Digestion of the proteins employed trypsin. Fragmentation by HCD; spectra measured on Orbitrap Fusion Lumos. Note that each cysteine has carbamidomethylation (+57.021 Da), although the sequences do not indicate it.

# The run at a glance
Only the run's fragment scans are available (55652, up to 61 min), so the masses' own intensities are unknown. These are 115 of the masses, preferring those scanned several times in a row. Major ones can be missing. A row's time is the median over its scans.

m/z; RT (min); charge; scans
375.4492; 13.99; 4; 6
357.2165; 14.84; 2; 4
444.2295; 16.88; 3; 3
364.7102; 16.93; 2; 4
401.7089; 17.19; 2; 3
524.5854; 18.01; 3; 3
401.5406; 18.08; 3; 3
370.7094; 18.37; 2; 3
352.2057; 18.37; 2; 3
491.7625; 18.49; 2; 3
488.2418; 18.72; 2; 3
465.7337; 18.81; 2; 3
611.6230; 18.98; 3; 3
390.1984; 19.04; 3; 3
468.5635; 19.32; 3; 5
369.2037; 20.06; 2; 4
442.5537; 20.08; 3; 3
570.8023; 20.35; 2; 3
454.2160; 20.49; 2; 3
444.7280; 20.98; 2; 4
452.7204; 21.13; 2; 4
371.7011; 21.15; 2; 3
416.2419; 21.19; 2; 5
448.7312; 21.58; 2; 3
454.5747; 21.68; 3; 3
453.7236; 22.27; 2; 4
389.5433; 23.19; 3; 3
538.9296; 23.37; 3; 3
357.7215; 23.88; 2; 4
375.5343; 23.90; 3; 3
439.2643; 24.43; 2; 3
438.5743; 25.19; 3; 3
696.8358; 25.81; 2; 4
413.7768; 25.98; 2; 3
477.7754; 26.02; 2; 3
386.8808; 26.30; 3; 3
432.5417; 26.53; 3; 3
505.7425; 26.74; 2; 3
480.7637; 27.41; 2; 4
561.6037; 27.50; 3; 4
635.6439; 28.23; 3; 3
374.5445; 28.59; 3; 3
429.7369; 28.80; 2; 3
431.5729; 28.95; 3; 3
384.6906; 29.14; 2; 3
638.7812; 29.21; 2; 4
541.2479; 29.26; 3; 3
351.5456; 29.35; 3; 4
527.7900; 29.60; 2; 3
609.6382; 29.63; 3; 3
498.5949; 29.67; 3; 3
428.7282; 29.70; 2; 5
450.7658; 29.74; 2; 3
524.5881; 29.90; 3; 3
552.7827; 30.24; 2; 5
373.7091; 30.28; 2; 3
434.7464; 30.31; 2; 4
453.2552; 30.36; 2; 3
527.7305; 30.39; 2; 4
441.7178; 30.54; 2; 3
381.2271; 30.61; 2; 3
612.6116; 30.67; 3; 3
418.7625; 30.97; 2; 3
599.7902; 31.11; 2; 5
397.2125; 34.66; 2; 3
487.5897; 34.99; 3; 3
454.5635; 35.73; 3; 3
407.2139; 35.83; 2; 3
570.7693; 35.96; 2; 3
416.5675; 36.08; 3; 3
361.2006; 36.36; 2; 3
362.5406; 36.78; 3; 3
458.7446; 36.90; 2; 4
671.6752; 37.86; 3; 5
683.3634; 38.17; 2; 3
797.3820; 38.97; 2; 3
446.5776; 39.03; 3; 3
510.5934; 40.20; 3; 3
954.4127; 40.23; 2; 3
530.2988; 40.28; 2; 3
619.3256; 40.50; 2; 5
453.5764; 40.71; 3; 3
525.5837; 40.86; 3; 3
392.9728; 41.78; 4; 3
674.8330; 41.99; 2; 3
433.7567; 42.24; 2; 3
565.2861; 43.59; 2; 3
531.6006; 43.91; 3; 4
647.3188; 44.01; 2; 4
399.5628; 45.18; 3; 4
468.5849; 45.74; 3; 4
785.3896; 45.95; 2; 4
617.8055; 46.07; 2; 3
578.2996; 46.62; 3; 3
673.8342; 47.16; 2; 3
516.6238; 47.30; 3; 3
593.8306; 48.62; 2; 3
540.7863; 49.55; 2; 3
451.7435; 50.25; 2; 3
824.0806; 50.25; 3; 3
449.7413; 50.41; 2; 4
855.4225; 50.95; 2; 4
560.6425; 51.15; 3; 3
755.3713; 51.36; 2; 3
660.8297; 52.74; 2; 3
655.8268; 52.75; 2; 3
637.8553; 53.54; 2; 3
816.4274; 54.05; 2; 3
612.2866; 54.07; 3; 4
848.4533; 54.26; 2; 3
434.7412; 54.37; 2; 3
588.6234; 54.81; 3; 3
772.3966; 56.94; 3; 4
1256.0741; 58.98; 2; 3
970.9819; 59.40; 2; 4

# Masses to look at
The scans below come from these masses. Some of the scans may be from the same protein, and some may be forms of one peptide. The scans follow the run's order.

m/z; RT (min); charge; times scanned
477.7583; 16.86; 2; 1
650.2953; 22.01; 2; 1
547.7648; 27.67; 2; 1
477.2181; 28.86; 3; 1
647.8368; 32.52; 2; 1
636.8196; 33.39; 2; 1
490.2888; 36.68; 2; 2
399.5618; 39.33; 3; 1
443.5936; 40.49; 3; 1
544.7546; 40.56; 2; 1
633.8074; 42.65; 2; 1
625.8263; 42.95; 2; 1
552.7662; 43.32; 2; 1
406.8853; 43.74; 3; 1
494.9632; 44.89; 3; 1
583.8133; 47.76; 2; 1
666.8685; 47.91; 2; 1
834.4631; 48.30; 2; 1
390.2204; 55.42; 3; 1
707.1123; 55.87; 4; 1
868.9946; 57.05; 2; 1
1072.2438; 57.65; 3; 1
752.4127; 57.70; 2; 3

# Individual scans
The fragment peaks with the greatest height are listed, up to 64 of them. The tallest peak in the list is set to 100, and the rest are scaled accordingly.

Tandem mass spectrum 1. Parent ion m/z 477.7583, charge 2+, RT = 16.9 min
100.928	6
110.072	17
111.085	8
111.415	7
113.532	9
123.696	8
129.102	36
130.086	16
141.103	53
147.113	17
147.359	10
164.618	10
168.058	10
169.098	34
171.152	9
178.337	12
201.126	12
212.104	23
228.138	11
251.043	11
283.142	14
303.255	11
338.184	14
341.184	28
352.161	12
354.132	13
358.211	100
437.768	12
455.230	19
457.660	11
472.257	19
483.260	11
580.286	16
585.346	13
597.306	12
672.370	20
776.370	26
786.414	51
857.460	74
First choice: PANSLNPNK - near certain, 99%
Annotated peaks:
mz,ion
358.211,y3
857.460,y8
141.103,a2
786.414,y7
129.102,y1-18
169.098,b2
341.184,y3-17
212.104,internal NP
672.370,y6
455.230,y4-17
472.257,y4
147.113,y1
580.286,b6-17
130.086,y1-17
283.142,b3
585.346,y5
597.306,b6
352.161,b4-18
201.126,internal SL
228.138,internal LN
483.260,b5

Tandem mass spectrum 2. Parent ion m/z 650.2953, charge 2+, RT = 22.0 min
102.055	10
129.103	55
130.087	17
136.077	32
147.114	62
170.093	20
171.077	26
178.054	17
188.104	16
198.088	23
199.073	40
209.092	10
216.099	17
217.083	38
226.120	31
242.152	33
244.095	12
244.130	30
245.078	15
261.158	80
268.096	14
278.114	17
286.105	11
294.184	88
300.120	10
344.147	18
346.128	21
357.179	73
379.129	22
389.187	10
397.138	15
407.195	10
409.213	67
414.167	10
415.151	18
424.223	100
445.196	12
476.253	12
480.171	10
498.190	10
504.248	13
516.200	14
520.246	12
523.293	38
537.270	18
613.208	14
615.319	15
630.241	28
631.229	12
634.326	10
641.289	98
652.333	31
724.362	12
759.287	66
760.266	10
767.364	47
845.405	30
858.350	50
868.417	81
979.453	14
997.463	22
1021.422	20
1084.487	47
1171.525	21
First choice: QSSETDEVYNK - near certain, 99%
Annotated peaks:
mz,ion
424.223,y3
641.289,p-18(2+)
868.417,y7
261.158,y2
759.287,b7-18
147.114,y1
129.103,y1-18
858.350,b8-18
767.364,y6
1084.487,y9
199.073,b2-17
217.083,internal SE
523.293,y4
136.077,imm Y
652.333,y5
244.130,y2-17
630.241,b6-18
198.088,b2-18
997.463,y8
1171.525,y10
346.128,internal ETD
1021.422,b9-18
415.151,b4-17
344.147,internal DEV
216.099,b2
130.087,y1-17
278.114,internal YN
188.104,a2
245.078,internal DE
516.200,b5-17
979.453,y8-18
631.229,b6-17
445.196,internal TDEV
286.105,b3-17
407.195,y3-17
634.326,y5-18
102.055,imm E
760.266,b7-17
414.167,b4-18

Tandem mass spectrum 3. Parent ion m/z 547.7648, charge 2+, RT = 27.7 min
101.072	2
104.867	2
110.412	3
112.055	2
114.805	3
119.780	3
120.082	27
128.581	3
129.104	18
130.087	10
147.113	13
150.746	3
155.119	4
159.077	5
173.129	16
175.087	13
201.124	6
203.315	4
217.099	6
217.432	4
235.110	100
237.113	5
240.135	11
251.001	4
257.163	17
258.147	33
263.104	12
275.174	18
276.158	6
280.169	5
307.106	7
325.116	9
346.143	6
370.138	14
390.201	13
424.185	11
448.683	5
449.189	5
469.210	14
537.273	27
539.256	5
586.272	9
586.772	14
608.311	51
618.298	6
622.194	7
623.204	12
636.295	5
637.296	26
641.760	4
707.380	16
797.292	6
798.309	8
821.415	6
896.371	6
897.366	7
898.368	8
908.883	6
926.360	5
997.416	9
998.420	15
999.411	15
First choice: EGSNVAFNEK - near certain, 99%
Annotated peaks:
mz,ion
608.311,y5
258.147,y2-18
120.082,imm F
537.273,y4
129.104,y1-18
707.380,y6
469.210,b5-18
370.138,b4-18
390.201,y3
147.113,y1
130.087,y1-17
276.158,y2
821.415,y7
539.256,p-17(2+)
159.077,a2

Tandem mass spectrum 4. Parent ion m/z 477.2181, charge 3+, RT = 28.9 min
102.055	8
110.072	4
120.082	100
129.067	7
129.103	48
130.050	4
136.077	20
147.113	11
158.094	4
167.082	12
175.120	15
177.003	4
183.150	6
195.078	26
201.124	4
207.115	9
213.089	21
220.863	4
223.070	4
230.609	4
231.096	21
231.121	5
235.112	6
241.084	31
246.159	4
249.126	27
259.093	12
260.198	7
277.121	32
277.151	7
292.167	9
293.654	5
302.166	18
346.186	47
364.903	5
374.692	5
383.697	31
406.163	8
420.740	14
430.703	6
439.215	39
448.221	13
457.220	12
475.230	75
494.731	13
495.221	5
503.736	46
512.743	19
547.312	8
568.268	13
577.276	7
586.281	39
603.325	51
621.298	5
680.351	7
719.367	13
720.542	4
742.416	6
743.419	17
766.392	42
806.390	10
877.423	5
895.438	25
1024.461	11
First choice: EEFEEYKEGNR - near certain, 99%
Annotated peaks:
mz,ion
120.082,imm F
475.230,y4
603.325,y5
346.186,y3
503.736,y8-18(2+)
766.392,y6
586.281,y9(2+)
439.215,y7-18(2+)
277.121,internal EF
383.697,y6(2+)
241.084,b2-18
249.126,internal EF-28
895.438,y7
231.096,a2
136.077,imm Y
512.743,y8(2+)
302.166,y5(2+)
175.120,y1
448.221,y7(2+)
457.220,y4-18
259.093,b2
1024.461,y8
292.167,internal YK
102.055,a1
406.163,b3
577.276,y9-18(2+)
877.423,y7-18
374.692,y6-18(2+)
293.654,y5-17(2+)
158.094,y1-17

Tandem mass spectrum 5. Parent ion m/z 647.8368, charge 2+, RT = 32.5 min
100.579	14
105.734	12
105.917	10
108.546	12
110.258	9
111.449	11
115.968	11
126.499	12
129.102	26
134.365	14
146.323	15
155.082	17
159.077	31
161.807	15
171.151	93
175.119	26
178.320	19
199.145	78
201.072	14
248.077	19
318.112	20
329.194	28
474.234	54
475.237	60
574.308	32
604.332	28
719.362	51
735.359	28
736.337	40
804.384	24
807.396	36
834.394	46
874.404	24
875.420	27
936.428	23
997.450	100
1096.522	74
First choice: VVVYDN[Deamidated]DKVDK - very likely, 95%
Annotated peaks:
mz,ion
997.450,y8
171.151,a2
199.145,b2
1096.522,y9
719.362,y6
834.394,y7
604.332,y5
129.102,y1-18

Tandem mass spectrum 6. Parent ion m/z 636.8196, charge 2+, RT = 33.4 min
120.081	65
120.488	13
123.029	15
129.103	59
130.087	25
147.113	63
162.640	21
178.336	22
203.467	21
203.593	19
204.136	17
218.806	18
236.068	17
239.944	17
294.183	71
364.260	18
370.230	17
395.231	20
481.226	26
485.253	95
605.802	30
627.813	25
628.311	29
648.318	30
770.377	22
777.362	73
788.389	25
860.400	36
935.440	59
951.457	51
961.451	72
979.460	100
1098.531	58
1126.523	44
First choice: RVNDYETTFK - near certain, 99%
Annotated peaks:
mz,ion
979.460,b8
485.253,b4
777.362,b6
961.451,b8-18
294.183,y2
120.081,imm F
147.113,y1
129.103,y1-18
1098.531,y9-18
951.457,a8
1126.523,b9
860.400,b7-18
648.318,b5
628.311,p-17(2+)
481.226,b8-18(2+)
788.389,y6
627.813,p-18(2+)
130.087,y1-17
770.377,y6-18
395.231,y3
370.230,b3

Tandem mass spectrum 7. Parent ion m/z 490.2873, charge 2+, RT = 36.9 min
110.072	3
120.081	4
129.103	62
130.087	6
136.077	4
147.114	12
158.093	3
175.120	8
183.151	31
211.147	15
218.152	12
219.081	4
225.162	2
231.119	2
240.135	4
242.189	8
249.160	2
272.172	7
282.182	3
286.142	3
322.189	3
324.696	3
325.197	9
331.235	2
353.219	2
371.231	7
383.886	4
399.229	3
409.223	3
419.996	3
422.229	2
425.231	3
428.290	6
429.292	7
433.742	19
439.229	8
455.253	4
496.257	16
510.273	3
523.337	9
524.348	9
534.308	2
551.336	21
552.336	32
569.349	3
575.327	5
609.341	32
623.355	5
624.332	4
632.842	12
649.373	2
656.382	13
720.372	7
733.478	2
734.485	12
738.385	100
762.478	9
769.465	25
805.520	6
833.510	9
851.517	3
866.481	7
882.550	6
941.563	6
First choice: LKELSSFR - near certain, 99%
Annotated peaks:
mz,ion
738.385,y6
609.341,y5
433.742,y7(2+)
496.257,y4
175.120,y1
242.189,b2
720.372,y6-18
866.481,y7
371.231,b3
120.081,imm F
425.231,y7-17(2+)
322.189,y2
158.093,y1-17
409.223,y3
225.162,b2-17
353.219,b3-18

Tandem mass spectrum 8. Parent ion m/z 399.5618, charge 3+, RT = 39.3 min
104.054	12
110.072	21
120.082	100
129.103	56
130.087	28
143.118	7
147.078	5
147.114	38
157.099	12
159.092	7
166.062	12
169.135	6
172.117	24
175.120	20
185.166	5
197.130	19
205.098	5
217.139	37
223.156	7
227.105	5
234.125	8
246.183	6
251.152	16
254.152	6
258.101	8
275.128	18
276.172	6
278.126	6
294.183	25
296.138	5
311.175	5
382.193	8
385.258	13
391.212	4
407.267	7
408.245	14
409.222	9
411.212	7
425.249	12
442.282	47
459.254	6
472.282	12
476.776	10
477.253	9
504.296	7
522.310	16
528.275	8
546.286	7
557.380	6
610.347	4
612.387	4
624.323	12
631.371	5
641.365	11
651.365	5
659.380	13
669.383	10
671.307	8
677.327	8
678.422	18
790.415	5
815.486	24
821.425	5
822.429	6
First choice: MIHHGTLLFK - near certain, 99%
Annotated peaks:
mz,ion
120.082,imm F
129.103,y1-18
147.114,y1
217.139,a2
130.087,y1-17
294.183,y2
815.486,y7
110.072,imm H
678.422,y6
275.128,internal HH
251.152,internal IH
408.245,y7(2+)
104.054,imm M
476.776,y8(2+)
409.222,internal HGTL
382.193,b3
677.327,b6
223.156,internal IH-28
407.267,y3
276.172,y2-18
278.126,internal HGT-18
790.415,b7
296.138,internal HGT

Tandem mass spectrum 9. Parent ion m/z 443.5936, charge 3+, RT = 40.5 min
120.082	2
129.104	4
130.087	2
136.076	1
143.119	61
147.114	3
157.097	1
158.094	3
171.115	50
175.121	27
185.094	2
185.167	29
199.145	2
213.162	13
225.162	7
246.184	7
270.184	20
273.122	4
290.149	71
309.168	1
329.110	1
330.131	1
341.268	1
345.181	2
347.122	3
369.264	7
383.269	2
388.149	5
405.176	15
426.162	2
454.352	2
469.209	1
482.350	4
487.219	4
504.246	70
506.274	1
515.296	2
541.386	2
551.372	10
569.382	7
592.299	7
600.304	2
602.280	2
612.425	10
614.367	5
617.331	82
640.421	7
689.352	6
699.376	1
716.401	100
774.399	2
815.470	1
First choice: RVLISAPSGSDVK - very likely, 90%
Annotated peaks:
mz,ion
612.425,a6
551.372,b5-18
246.184,y2
569.382,b5
369.264,b3
592.299,y6
640.421,b6
689.352,y7
482.350,b4
129.104,y1-18
147.114,y1
120.082,b2-17(2+)
345.181,y7(2+)
454.352,a4
541.386,a5
130.087,y1-17
341.268,a3

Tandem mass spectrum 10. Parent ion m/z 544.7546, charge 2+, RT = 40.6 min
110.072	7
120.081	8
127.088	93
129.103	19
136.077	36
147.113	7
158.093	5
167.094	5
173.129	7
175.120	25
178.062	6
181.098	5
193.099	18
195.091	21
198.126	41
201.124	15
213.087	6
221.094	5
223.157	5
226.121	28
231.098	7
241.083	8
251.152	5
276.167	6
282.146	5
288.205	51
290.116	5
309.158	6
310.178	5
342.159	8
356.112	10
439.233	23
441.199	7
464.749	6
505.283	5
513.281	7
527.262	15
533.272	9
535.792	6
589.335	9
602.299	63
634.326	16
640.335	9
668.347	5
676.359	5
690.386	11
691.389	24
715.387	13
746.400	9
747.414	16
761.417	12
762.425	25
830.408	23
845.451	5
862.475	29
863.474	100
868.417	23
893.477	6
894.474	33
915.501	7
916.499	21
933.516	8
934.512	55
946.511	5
First choice: EEDIYYTR - near certain, 99%
Annotated peaks:
mz,ion
602.299,y4
136.077,imm Y
175.120,y1
439.233,y3
830.408,y6
715.387,y5
356.112,b3-18
241.083,b2-18
231.098,a2
276.167,y2
158.093,y1-17

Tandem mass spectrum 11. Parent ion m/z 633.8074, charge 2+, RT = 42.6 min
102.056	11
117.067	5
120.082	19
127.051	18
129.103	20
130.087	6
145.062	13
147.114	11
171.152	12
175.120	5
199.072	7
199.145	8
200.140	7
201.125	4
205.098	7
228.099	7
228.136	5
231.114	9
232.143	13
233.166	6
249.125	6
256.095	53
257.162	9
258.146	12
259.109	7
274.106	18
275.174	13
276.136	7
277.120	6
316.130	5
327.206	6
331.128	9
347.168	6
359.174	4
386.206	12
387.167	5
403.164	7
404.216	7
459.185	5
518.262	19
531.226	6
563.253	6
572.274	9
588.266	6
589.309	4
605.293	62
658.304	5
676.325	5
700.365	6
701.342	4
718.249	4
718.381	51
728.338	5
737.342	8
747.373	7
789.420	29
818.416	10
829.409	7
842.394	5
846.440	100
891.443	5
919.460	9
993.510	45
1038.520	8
First choice: GSEFGALSNEQK - near certain, 99%
Annotated peaks:
mz,ion
846.440,y8
605.293,y5
256.095,b3-18
718.381,y6
993.510,y9
789.420,y7
129.103,y1-18
518.262,y4
120.082,imm F
127.051,b2-18
274.106,b3
275.174,y2
145.062,b2
386.206,y3-18
258.146,y2-17
147.114,y1
102.056,imm E
257.162,y2-18
331.128,internal SNE
829.409,y8-17
404.216,y3
276.136,internal FGA
259.109,internal EF-18
403.164,b4-18
205.098,internal FG
277.120,internal EF
588.266,y5-17
531.226,b6-18
249.125,internal EF-28
700.365,y6-18
130.087,y1-17
117.067,a2
459.185,internal SNEQ
201.125,internal LS
Probable second peptide in the scan: VVQVSAGDSHTAALTDDGR, 3+, precursor 633.65. Ions: y1 175.120, b2 199.145, y2 232.143, b3 327.206, y3 347.168, y7 747.373, y9 919.460

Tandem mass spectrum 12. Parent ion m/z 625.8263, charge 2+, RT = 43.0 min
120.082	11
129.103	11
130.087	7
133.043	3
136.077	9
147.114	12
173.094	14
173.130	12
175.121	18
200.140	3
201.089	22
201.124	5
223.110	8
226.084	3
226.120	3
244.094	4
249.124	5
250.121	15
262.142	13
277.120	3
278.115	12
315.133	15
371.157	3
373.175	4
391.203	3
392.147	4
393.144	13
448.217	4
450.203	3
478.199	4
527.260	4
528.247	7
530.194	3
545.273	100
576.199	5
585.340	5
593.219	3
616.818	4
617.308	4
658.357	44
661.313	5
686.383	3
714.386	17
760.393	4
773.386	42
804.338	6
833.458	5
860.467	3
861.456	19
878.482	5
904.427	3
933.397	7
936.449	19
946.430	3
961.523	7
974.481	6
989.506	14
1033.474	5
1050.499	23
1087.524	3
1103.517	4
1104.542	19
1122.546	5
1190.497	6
First choice: SLIRDEFQDK - near certain, 99%
Annotated peaks:
mz,ion
1104.542,b9
861.456,b7
714.386,b6
989.506,b8
262.142,y2
173.130,a2
147.114,y1
120.082,imm F
129.103,y1-18
961.523,a8
130.087,y1-17
201.124,b2
833.458,a7
585.340,b5
617.308,p-17(2+)
616.818,p-18(2+)
373.175,y3-17
392.147,internal DEF
1087.524,b9-17
Probable second peptide in the scan: AENYDIPSADR, 2+, precursor 625.79. Ions: y1 175.121, b2 201.089, b3 315.133, y4 448.217, b4 478.199, y5 545.273, y6 658.357, y7 773.386, y8 936.449, y9 1050.499

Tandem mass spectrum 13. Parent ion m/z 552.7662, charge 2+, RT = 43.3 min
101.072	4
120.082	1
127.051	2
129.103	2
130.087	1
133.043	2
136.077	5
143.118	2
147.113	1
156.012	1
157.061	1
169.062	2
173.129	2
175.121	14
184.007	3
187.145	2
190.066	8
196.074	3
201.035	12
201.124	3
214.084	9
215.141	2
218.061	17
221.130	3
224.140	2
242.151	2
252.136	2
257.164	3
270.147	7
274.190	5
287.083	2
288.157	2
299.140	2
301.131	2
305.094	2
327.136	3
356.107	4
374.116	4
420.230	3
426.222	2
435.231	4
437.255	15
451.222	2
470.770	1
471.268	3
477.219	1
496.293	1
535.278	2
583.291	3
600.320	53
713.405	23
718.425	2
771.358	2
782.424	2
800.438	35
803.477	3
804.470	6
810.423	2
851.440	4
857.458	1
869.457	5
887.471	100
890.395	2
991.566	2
First choice: GCSSIYYVR - near certain, 99%
Annotated peaks:
mz,ion
887.471,y7
600.320,y4
800.438,y6
713.405,y5
218.061,b2
437.255,y3
175.121,y1
190.066,a2
270.147,internal SSI-18
136.077,imm Y
274.190,y2
869.457,y7-18
435.231,y7-18(2+)
374.116,b4-18
257.164,y2-17
583.291,y4-17
420.230,y3-17
327.136,internal YY
201.124,internal SI
288.157,internal SSI
451.222,internal SSIY
133.043,imm C(cam)
173.129,internal SI-28
305.094,b3
287.083,b3-18
782.424,y6-18
299.140,internal YY-28

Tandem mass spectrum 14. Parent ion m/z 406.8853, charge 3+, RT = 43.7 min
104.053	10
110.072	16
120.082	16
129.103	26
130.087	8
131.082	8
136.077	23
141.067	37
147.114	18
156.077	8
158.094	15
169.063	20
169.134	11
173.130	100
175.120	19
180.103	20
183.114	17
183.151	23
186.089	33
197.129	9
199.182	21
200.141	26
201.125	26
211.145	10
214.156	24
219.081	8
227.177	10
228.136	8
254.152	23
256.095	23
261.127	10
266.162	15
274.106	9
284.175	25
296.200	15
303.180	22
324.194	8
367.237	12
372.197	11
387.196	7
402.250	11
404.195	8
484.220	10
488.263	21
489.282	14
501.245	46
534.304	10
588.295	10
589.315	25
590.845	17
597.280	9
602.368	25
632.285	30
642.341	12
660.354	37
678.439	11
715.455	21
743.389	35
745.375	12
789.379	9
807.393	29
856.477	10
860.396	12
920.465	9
First choice: ANIIM[Oxidation]ATGFHK - near certain, 99%
Annotated peaks:
mz,ion
660.354,y6
743.389,y7-64
186.089,b2
807.393,y7
129.103,y1-18
284.175,y2
589.315,y5
488.263,y4
169.063,b2-17
147.114,y1
110.072,imm H
120.082,imm F
158.094,a2
266.162,y2-18
642.341,y6-18
372.197,y7-64(2+)
104.053,imm M
856.477,y8-64
920.465,y8
789.379,y7-18
404.195,y7(2+)
130.087,y1-17

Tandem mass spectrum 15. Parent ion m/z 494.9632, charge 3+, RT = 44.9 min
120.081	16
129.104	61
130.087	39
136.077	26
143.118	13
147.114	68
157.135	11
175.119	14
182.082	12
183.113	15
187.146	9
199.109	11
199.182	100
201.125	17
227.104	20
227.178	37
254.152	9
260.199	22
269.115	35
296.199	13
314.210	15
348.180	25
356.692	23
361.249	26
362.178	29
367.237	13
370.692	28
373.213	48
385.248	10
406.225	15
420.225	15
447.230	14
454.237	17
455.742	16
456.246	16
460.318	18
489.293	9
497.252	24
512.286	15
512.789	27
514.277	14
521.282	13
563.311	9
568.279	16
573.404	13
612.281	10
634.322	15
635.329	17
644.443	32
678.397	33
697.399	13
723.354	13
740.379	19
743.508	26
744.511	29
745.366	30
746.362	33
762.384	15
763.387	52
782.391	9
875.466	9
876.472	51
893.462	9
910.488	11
First choice: KDRNPEVALVTIK - near certain, 99%
Annotated peaks:
mz,ion
147.114,y1
129.104,y1-18
130.087,y1-17
644.443,y6
362.178,b6-17(2+)
370.692,b6(2+)
743.508,y7
361.249,y3
497.252,b4-17
260.199,y2
227.104,b2-17
740.379,b6
460.318,y4
456.246,b8(2+)+i
455.742,b8(2+)
512.286,b9(2+)
314.210,y6-17(2+)
420.225,b7(2+)
514.277,b4
447.230,b8-17(2+)
573.404,y5
723.354,b6-17
910.488,b8
385.248,internal ALVT
489.293,p-17(3+)
893.462,b8-17
Probable second peptide in the scan: ILQNFPEK, 2+, precursor 494.78. Ions: b2 227.178, y3 373.213, y5 634.322, y6 762.384, y7 875.466

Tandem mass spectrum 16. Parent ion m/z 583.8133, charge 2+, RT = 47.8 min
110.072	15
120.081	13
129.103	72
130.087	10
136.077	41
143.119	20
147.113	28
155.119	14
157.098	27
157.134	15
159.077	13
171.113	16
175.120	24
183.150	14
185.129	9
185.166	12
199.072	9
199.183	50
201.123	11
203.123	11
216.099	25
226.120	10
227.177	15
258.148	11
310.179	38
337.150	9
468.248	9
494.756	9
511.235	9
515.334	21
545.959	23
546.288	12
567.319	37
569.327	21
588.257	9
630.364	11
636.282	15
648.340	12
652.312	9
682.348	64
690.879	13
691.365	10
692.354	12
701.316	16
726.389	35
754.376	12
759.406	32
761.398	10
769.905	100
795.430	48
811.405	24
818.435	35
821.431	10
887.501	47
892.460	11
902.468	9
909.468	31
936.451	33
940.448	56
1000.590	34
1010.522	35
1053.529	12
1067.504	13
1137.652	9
First choice: GVTNIN[Deamidated]SGIYK - near certain, 99%
Annotated peaks:
mz,ion
129.103,a2
682.348,y6
795.430,y7
136.077,imm Y
310.179,y2
567.319,y5
1010.522,y9
909.468,y8
147.113,y1
157.098,b2
546.288,y10-18(2+)
892.460,y8-17
258.148,b3
130.087,y1-17
468.248,b5-17

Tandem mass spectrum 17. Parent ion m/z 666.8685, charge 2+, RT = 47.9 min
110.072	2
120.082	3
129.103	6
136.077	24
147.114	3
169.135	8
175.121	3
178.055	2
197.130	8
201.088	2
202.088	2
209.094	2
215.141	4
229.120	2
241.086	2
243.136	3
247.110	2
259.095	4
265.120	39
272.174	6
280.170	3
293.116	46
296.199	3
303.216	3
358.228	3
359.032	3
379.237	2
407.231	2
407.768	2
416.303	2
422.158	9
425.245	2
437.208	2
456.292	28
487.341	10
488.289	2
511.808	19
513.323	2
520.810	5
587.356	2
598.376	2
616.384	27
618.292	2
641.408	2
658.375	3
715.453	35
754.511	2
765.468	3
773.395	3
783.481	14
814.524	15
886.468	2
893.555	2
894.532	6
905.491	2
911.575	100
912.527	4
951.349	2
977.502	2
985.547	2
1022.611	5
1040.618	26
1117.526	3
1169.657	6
First choice: YEEPVVEALRK - near certain, 99%
Annotated peaks:
mz,ion
911.575,y8
293.116,b2
265.120,a2
715.453,y6
456.292,y8(2+)
616.384,y5
1040.618,y9
136.077,imm Y
511.808,y9-18(2+)
814.524,y7
487.341,y4
422.158,b3
169.135,internal PV-28
197.130,internal PV
1169.657,y10
129.103,y1-18
1022.611,y9-18
520.810,y9(2+)
259.095,internal EE
358.228,y6(2+)
303.216,y2
147.114,y1
296.199,internal PVV
416.303,y3
241.086,internal EE-18
598.376,y5-18
229.120,internal VE
618.292,b5
893.555,y8-18
201.088,internal EA
407.768,y7(2+)
425.245,internal EPVV

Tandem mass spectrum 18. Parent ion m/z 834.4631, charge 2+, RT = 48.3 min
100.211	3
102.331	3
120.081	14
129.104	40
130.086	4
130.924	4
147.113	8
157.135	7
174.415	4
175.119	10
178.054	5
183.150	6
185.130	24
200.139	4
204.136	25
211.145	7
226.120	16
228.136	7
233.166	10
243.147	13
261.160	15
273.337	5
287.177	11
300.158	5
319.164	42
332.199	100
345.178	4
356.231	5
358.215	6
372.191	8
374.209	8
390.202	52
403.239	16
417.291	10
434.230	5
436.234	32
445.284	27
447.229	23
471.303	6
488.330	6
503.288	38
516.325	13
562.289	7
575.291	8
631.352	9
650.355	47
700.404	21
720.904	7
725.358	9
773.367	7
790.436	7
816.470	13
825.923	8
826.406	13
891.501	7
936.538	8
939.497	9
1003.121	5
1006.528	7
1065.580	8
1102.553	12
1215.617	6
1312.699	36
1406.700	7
First choice: INKPIYLTYQAESK - very likely, 90%
Annotated peaks:
mz,ion
129.104,y1-18
1312.699,y11
826.406,y7
1102.553,y9
725.358,y6
939.497,y8
147.113,y1
720.904,y12(2+)
228.136,b2
562.289,y5
1215.617,y10
356.231,b3
434.230,y4
345.178,y3-18
200.139,a2
130.086,y1-17

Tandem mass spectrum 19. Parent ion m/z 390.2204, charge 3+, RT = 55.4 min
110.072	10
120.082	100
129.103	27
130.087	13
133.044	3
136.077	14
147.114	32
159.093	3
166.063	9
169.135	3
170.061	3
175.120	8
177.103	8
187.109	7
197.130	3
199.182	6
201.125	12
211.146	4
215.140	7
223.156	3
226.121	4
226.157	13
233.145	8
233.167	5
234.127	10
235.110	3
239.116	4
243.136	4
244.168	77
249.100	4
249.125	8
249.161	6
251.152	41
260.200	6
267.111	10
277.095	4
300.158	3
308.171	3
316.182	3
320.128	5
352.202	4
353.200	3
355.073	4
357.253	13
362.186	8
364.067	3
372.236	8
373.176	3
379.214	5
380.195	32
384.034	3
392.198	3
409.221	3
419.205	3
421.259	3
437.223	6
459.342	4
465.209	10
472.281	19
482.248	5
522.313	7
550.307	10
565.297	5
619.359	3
First choice: LHELGFDLPK - near certain, 99%
Annotated peaks:
mz,ion
120.082,imm F
244.168,y2
251.152,b2
380.195,b3
147.114,y1
129.103,y1-18
472.281,y4
357.253,y3
130.087,y1-17
226.157,y2-18
550.307,b5
110.072,imm H
267.111,internal HE
362.186,b3-18
233.145,b2-18
215.140,internal EL-28
320.128,internal GFD
243.136,internal EL
211.146,internal LP
239.116,internal HE-28
352.202,a3
249.100,internal HE-18
223.156,a2
300.158,internal ELG

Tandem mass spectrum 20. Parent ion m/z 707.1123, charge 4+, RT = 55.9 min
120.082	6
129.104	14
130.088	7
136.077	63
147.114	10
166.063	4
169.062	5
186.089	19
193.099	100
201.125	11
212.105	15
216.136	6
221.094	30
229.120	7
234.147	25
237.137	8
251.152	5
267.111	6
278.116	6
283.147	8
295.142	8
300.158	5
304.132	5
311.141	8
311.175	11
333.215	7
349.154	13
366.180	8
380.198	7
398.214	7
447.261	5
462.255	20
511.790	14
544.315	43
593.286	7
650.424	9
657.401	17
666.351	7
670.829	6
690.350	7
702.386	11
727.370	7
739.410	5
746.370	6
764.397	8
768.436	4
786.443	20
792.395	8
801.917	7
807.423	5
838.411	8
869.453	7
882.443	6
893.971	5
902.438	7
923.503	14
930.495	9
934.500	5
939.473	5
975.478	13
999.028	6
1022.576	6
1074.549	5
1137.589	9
First choice: GYGQYFLHSTGHGLGIDVHELPNVSK - near certain, 99%
Annotated peaks:
mz,ion
193.099,a2
136.077,imm Y
544.315,y5
221.094,b2
234.147,y2
786.443,y7
462.255,y8(2+)
186.089,internal GQ
657.401,y6
212.105,internal PN
511.790,y9(2+)
129.104,y1-18
923.503,y8
349.154,internal YGQ
702.386,y13-17(2+)
201.125,internal ID-28
311.175,internal PNV
147.114,y1
1137.589,y10
930.495,y18(2+)
237.137,internal VH
311.141,internal YF
283.147,internal YF-28
366.180,internal VHE
229.120,internal ID
130.088,y1-17
902.438,b17(2+)
666.351,y19(3+)
333.215,y3
380.198,internal HEL
120.082,imm F
999.028,y19(2+)
216.136,y2-18
1022.576,y9
278.116,b3
267.111,internal HE
251.152,internal LH
447.261,y4
807.423,y22(3+)
739.410,y14(2+)
768.436,y7-18

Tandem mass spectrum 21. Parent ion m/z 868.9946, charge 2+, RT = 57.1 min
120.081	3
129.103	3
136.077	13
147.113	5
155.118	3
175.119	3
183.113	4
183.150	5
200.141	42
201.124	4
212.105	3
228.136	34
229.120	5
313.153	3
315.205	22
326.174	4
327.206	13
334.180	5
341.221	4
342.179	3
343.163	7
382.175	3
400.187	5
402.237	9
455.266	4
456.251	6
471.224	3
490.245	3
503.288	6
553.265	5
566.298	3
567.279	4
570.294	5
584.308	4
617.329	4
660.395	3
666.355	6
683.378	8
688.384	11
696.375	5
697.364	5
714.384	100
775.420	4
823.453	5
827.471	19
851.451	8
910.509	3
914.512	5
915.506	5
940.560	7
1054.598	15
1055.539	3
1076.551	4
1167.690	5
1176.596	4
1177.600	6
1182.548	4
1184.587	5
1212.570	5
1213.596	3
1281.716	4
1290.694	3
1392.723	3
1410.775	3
First choice: NIVENLNLIPNTSPAK - very likely, 90%
Annotated peaks:
mz,ion
714.384,y7
200.141,a2
228.136,b2
315.205,y3
827.471,y8
1054.598,y10
327.206,b3
402.237,y4
683.378,b6
940.560,y9
343.163,internal VEN
503.288,y5
666.355,b6-17
456.251,b4
570.294,b5
229.120,internal VE
553.265,b5-17
1167.690,y11
696.375,y7-18
400.187,internal PNTS
147.113,y1
697.364,y7-17
201.124,y2-17
1281.716,y12
341.221,internal LNL
455.266,internal NLNL
617.329,y6
1410.775,y13
212.105,internal PN
471.224,internal ENLN
342.179,internal NLN
313.153,internal PNT
129.103,y1-18
910.509,b8

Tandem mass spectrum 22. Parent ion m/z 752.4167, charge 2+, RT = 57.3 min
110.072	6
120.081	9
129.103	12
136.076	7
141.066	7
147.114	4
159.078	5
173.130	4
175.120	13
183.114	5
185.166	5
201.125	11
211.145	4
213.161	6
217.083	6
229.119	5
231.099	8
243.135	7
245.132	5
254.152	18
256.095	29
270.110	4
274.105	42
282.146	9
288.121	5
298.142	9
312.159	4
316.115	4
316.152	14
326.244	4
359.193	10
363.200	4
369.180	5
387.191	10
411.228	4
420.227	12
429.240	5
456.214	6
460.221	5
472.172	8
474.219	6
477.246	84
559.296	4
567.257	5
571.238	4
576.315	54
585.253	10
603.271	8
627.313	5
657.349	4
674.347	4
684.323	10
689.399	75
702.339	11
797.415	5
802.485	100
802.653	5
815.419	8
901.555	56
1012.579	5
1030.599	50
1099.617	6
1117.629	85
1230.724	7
First choice: ASDLSEVLLVGGSTR - very likely, 90%
Annotated peaks:
mz,ion
802.485,y8
1117.629,y11
477.246,y5
689.399,y7
901.555,y9
576.315,y6
1030.599,y10
274.105,b3
256.095,b3-18
316.152,internal SDL
175.120,y1
420.227,y4
702.339,b7
201.125,internal LS
387.191,b4
359.193,a4
585.253,b6-18
684.323,b7-18
298.142,internal SDL-18
603.271,b6
815.419,b8
141.066,b2-18
1230.724,y12
474.219,b5
456.214,b5-18
217.083,internal SE
213.161,internal VL
1099.617,y11-18
797.415,b8-18
183.114,internal LS-18
429.240,internal LSEV
159.078,b2
229.119,internal DL
460.221,y5-17
369.180,b4-18
1012.579,y10-18
185.166,internal VL-28
363.200,y3
173.130,internal LS-28
326.244,internal VLL

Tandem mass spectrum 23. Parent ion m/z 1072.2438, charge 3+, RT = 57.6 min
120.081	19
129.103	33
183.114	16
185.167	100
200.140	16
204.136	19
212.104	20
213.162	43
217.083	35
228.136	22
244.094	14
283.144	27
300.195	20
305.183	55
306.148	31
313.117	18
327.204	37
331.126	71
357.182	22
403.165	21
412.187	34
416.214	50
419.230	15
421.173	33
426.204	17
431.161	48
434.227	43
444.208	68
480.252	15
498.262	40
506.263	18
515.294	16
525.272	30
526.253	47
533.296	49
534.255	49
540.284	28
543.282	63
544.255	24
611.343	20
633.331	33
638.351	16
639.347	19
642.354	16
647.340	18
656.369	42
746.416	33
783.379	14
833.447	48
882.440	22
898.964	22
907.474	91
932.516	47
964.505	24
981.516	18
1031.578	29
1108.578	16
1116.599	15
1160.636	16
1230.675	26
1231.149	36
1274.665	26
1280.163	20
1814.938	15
First choice: IVSENLVLDTGFIPNAEKNEVVSNVVETGK - near certain, 99%
Annotated peaks:
mz,ion
185.167,a2
907.474,y17(2+)
331.126,internal SEN
543.282,b5
305.183,y3
416.214,y4-18
533.296,y5
833.447,y8
526.253,b5-17
932.516,y9
213.162,b2
434.227,y4
656.369,b6
327.204,internal NLV
217.083,internal SE
412.187,internal PNAE
129.103,y1-18
421.173,internal DTGF
746.416,y7
306.148,internal TGF
525.272,b5-18
1031.578,y10
540.284,internal PNAEK
283.144,internal PNA
1274.665,y12
357.182,internal ENL
228.136,internal NL
898.964,y17-17(2+)
212.104,internal PN
1280.163,y24(2+)
300.195,b3
204.136,y2
120.081,imm F
639.347,b6-17
313.117,internal SEN-18
515.294,y5-18
638.351,b6-18
200.140,internal NL-28
1160.636,y11
419.230,internal TGFI
1116.599,y21(2+)
244.094,internal EN

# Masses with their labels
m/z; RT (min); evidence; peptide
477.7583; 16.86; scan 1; PANSLNPNK
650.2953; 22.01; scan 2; QSSETDEVYNK
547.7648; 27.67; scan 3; EGSNVAFNEK
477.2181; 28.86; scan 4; EEFEEYKEGNR
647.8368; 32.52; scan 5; VVVYDN[Deamidated]DKVDK
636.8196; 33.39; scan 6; RVNDYETTFK
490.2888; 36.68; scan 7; LKELSSFR
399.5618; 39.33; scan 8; MIHHGTLLFK
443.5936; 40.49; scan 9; RVLISAPSGSDVK
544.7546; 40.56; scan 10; EEDIYYTR
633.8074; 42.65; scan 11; GSEFGALSNEQK
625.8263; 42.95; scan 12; SLIRDEFQDK
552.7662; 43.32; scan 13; GCSSIYYVR
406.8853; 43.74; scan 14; ANIIM[Oxidation]ATGFHK
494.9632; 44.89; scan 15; KDRNPEVALVTIK
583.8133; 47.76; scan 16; GVTNIN[Deamidated]SGIYK
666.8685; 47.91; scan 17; YEEPVVEALRK
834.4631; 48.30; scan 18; INKPIYLTYQAESK
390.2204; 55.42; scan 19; LHELGFDLPK
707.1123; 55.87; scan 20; GYGQYFLHSTGHGLGIDVHELPNVSK
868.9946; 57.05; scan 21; NIVENLNLIPNTSPAK
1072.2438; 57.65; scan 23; IVSENLVLDTGFIPNAEKNEVVSNVVETGK
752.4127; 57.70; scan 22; ASDLSEVLLVGGSTR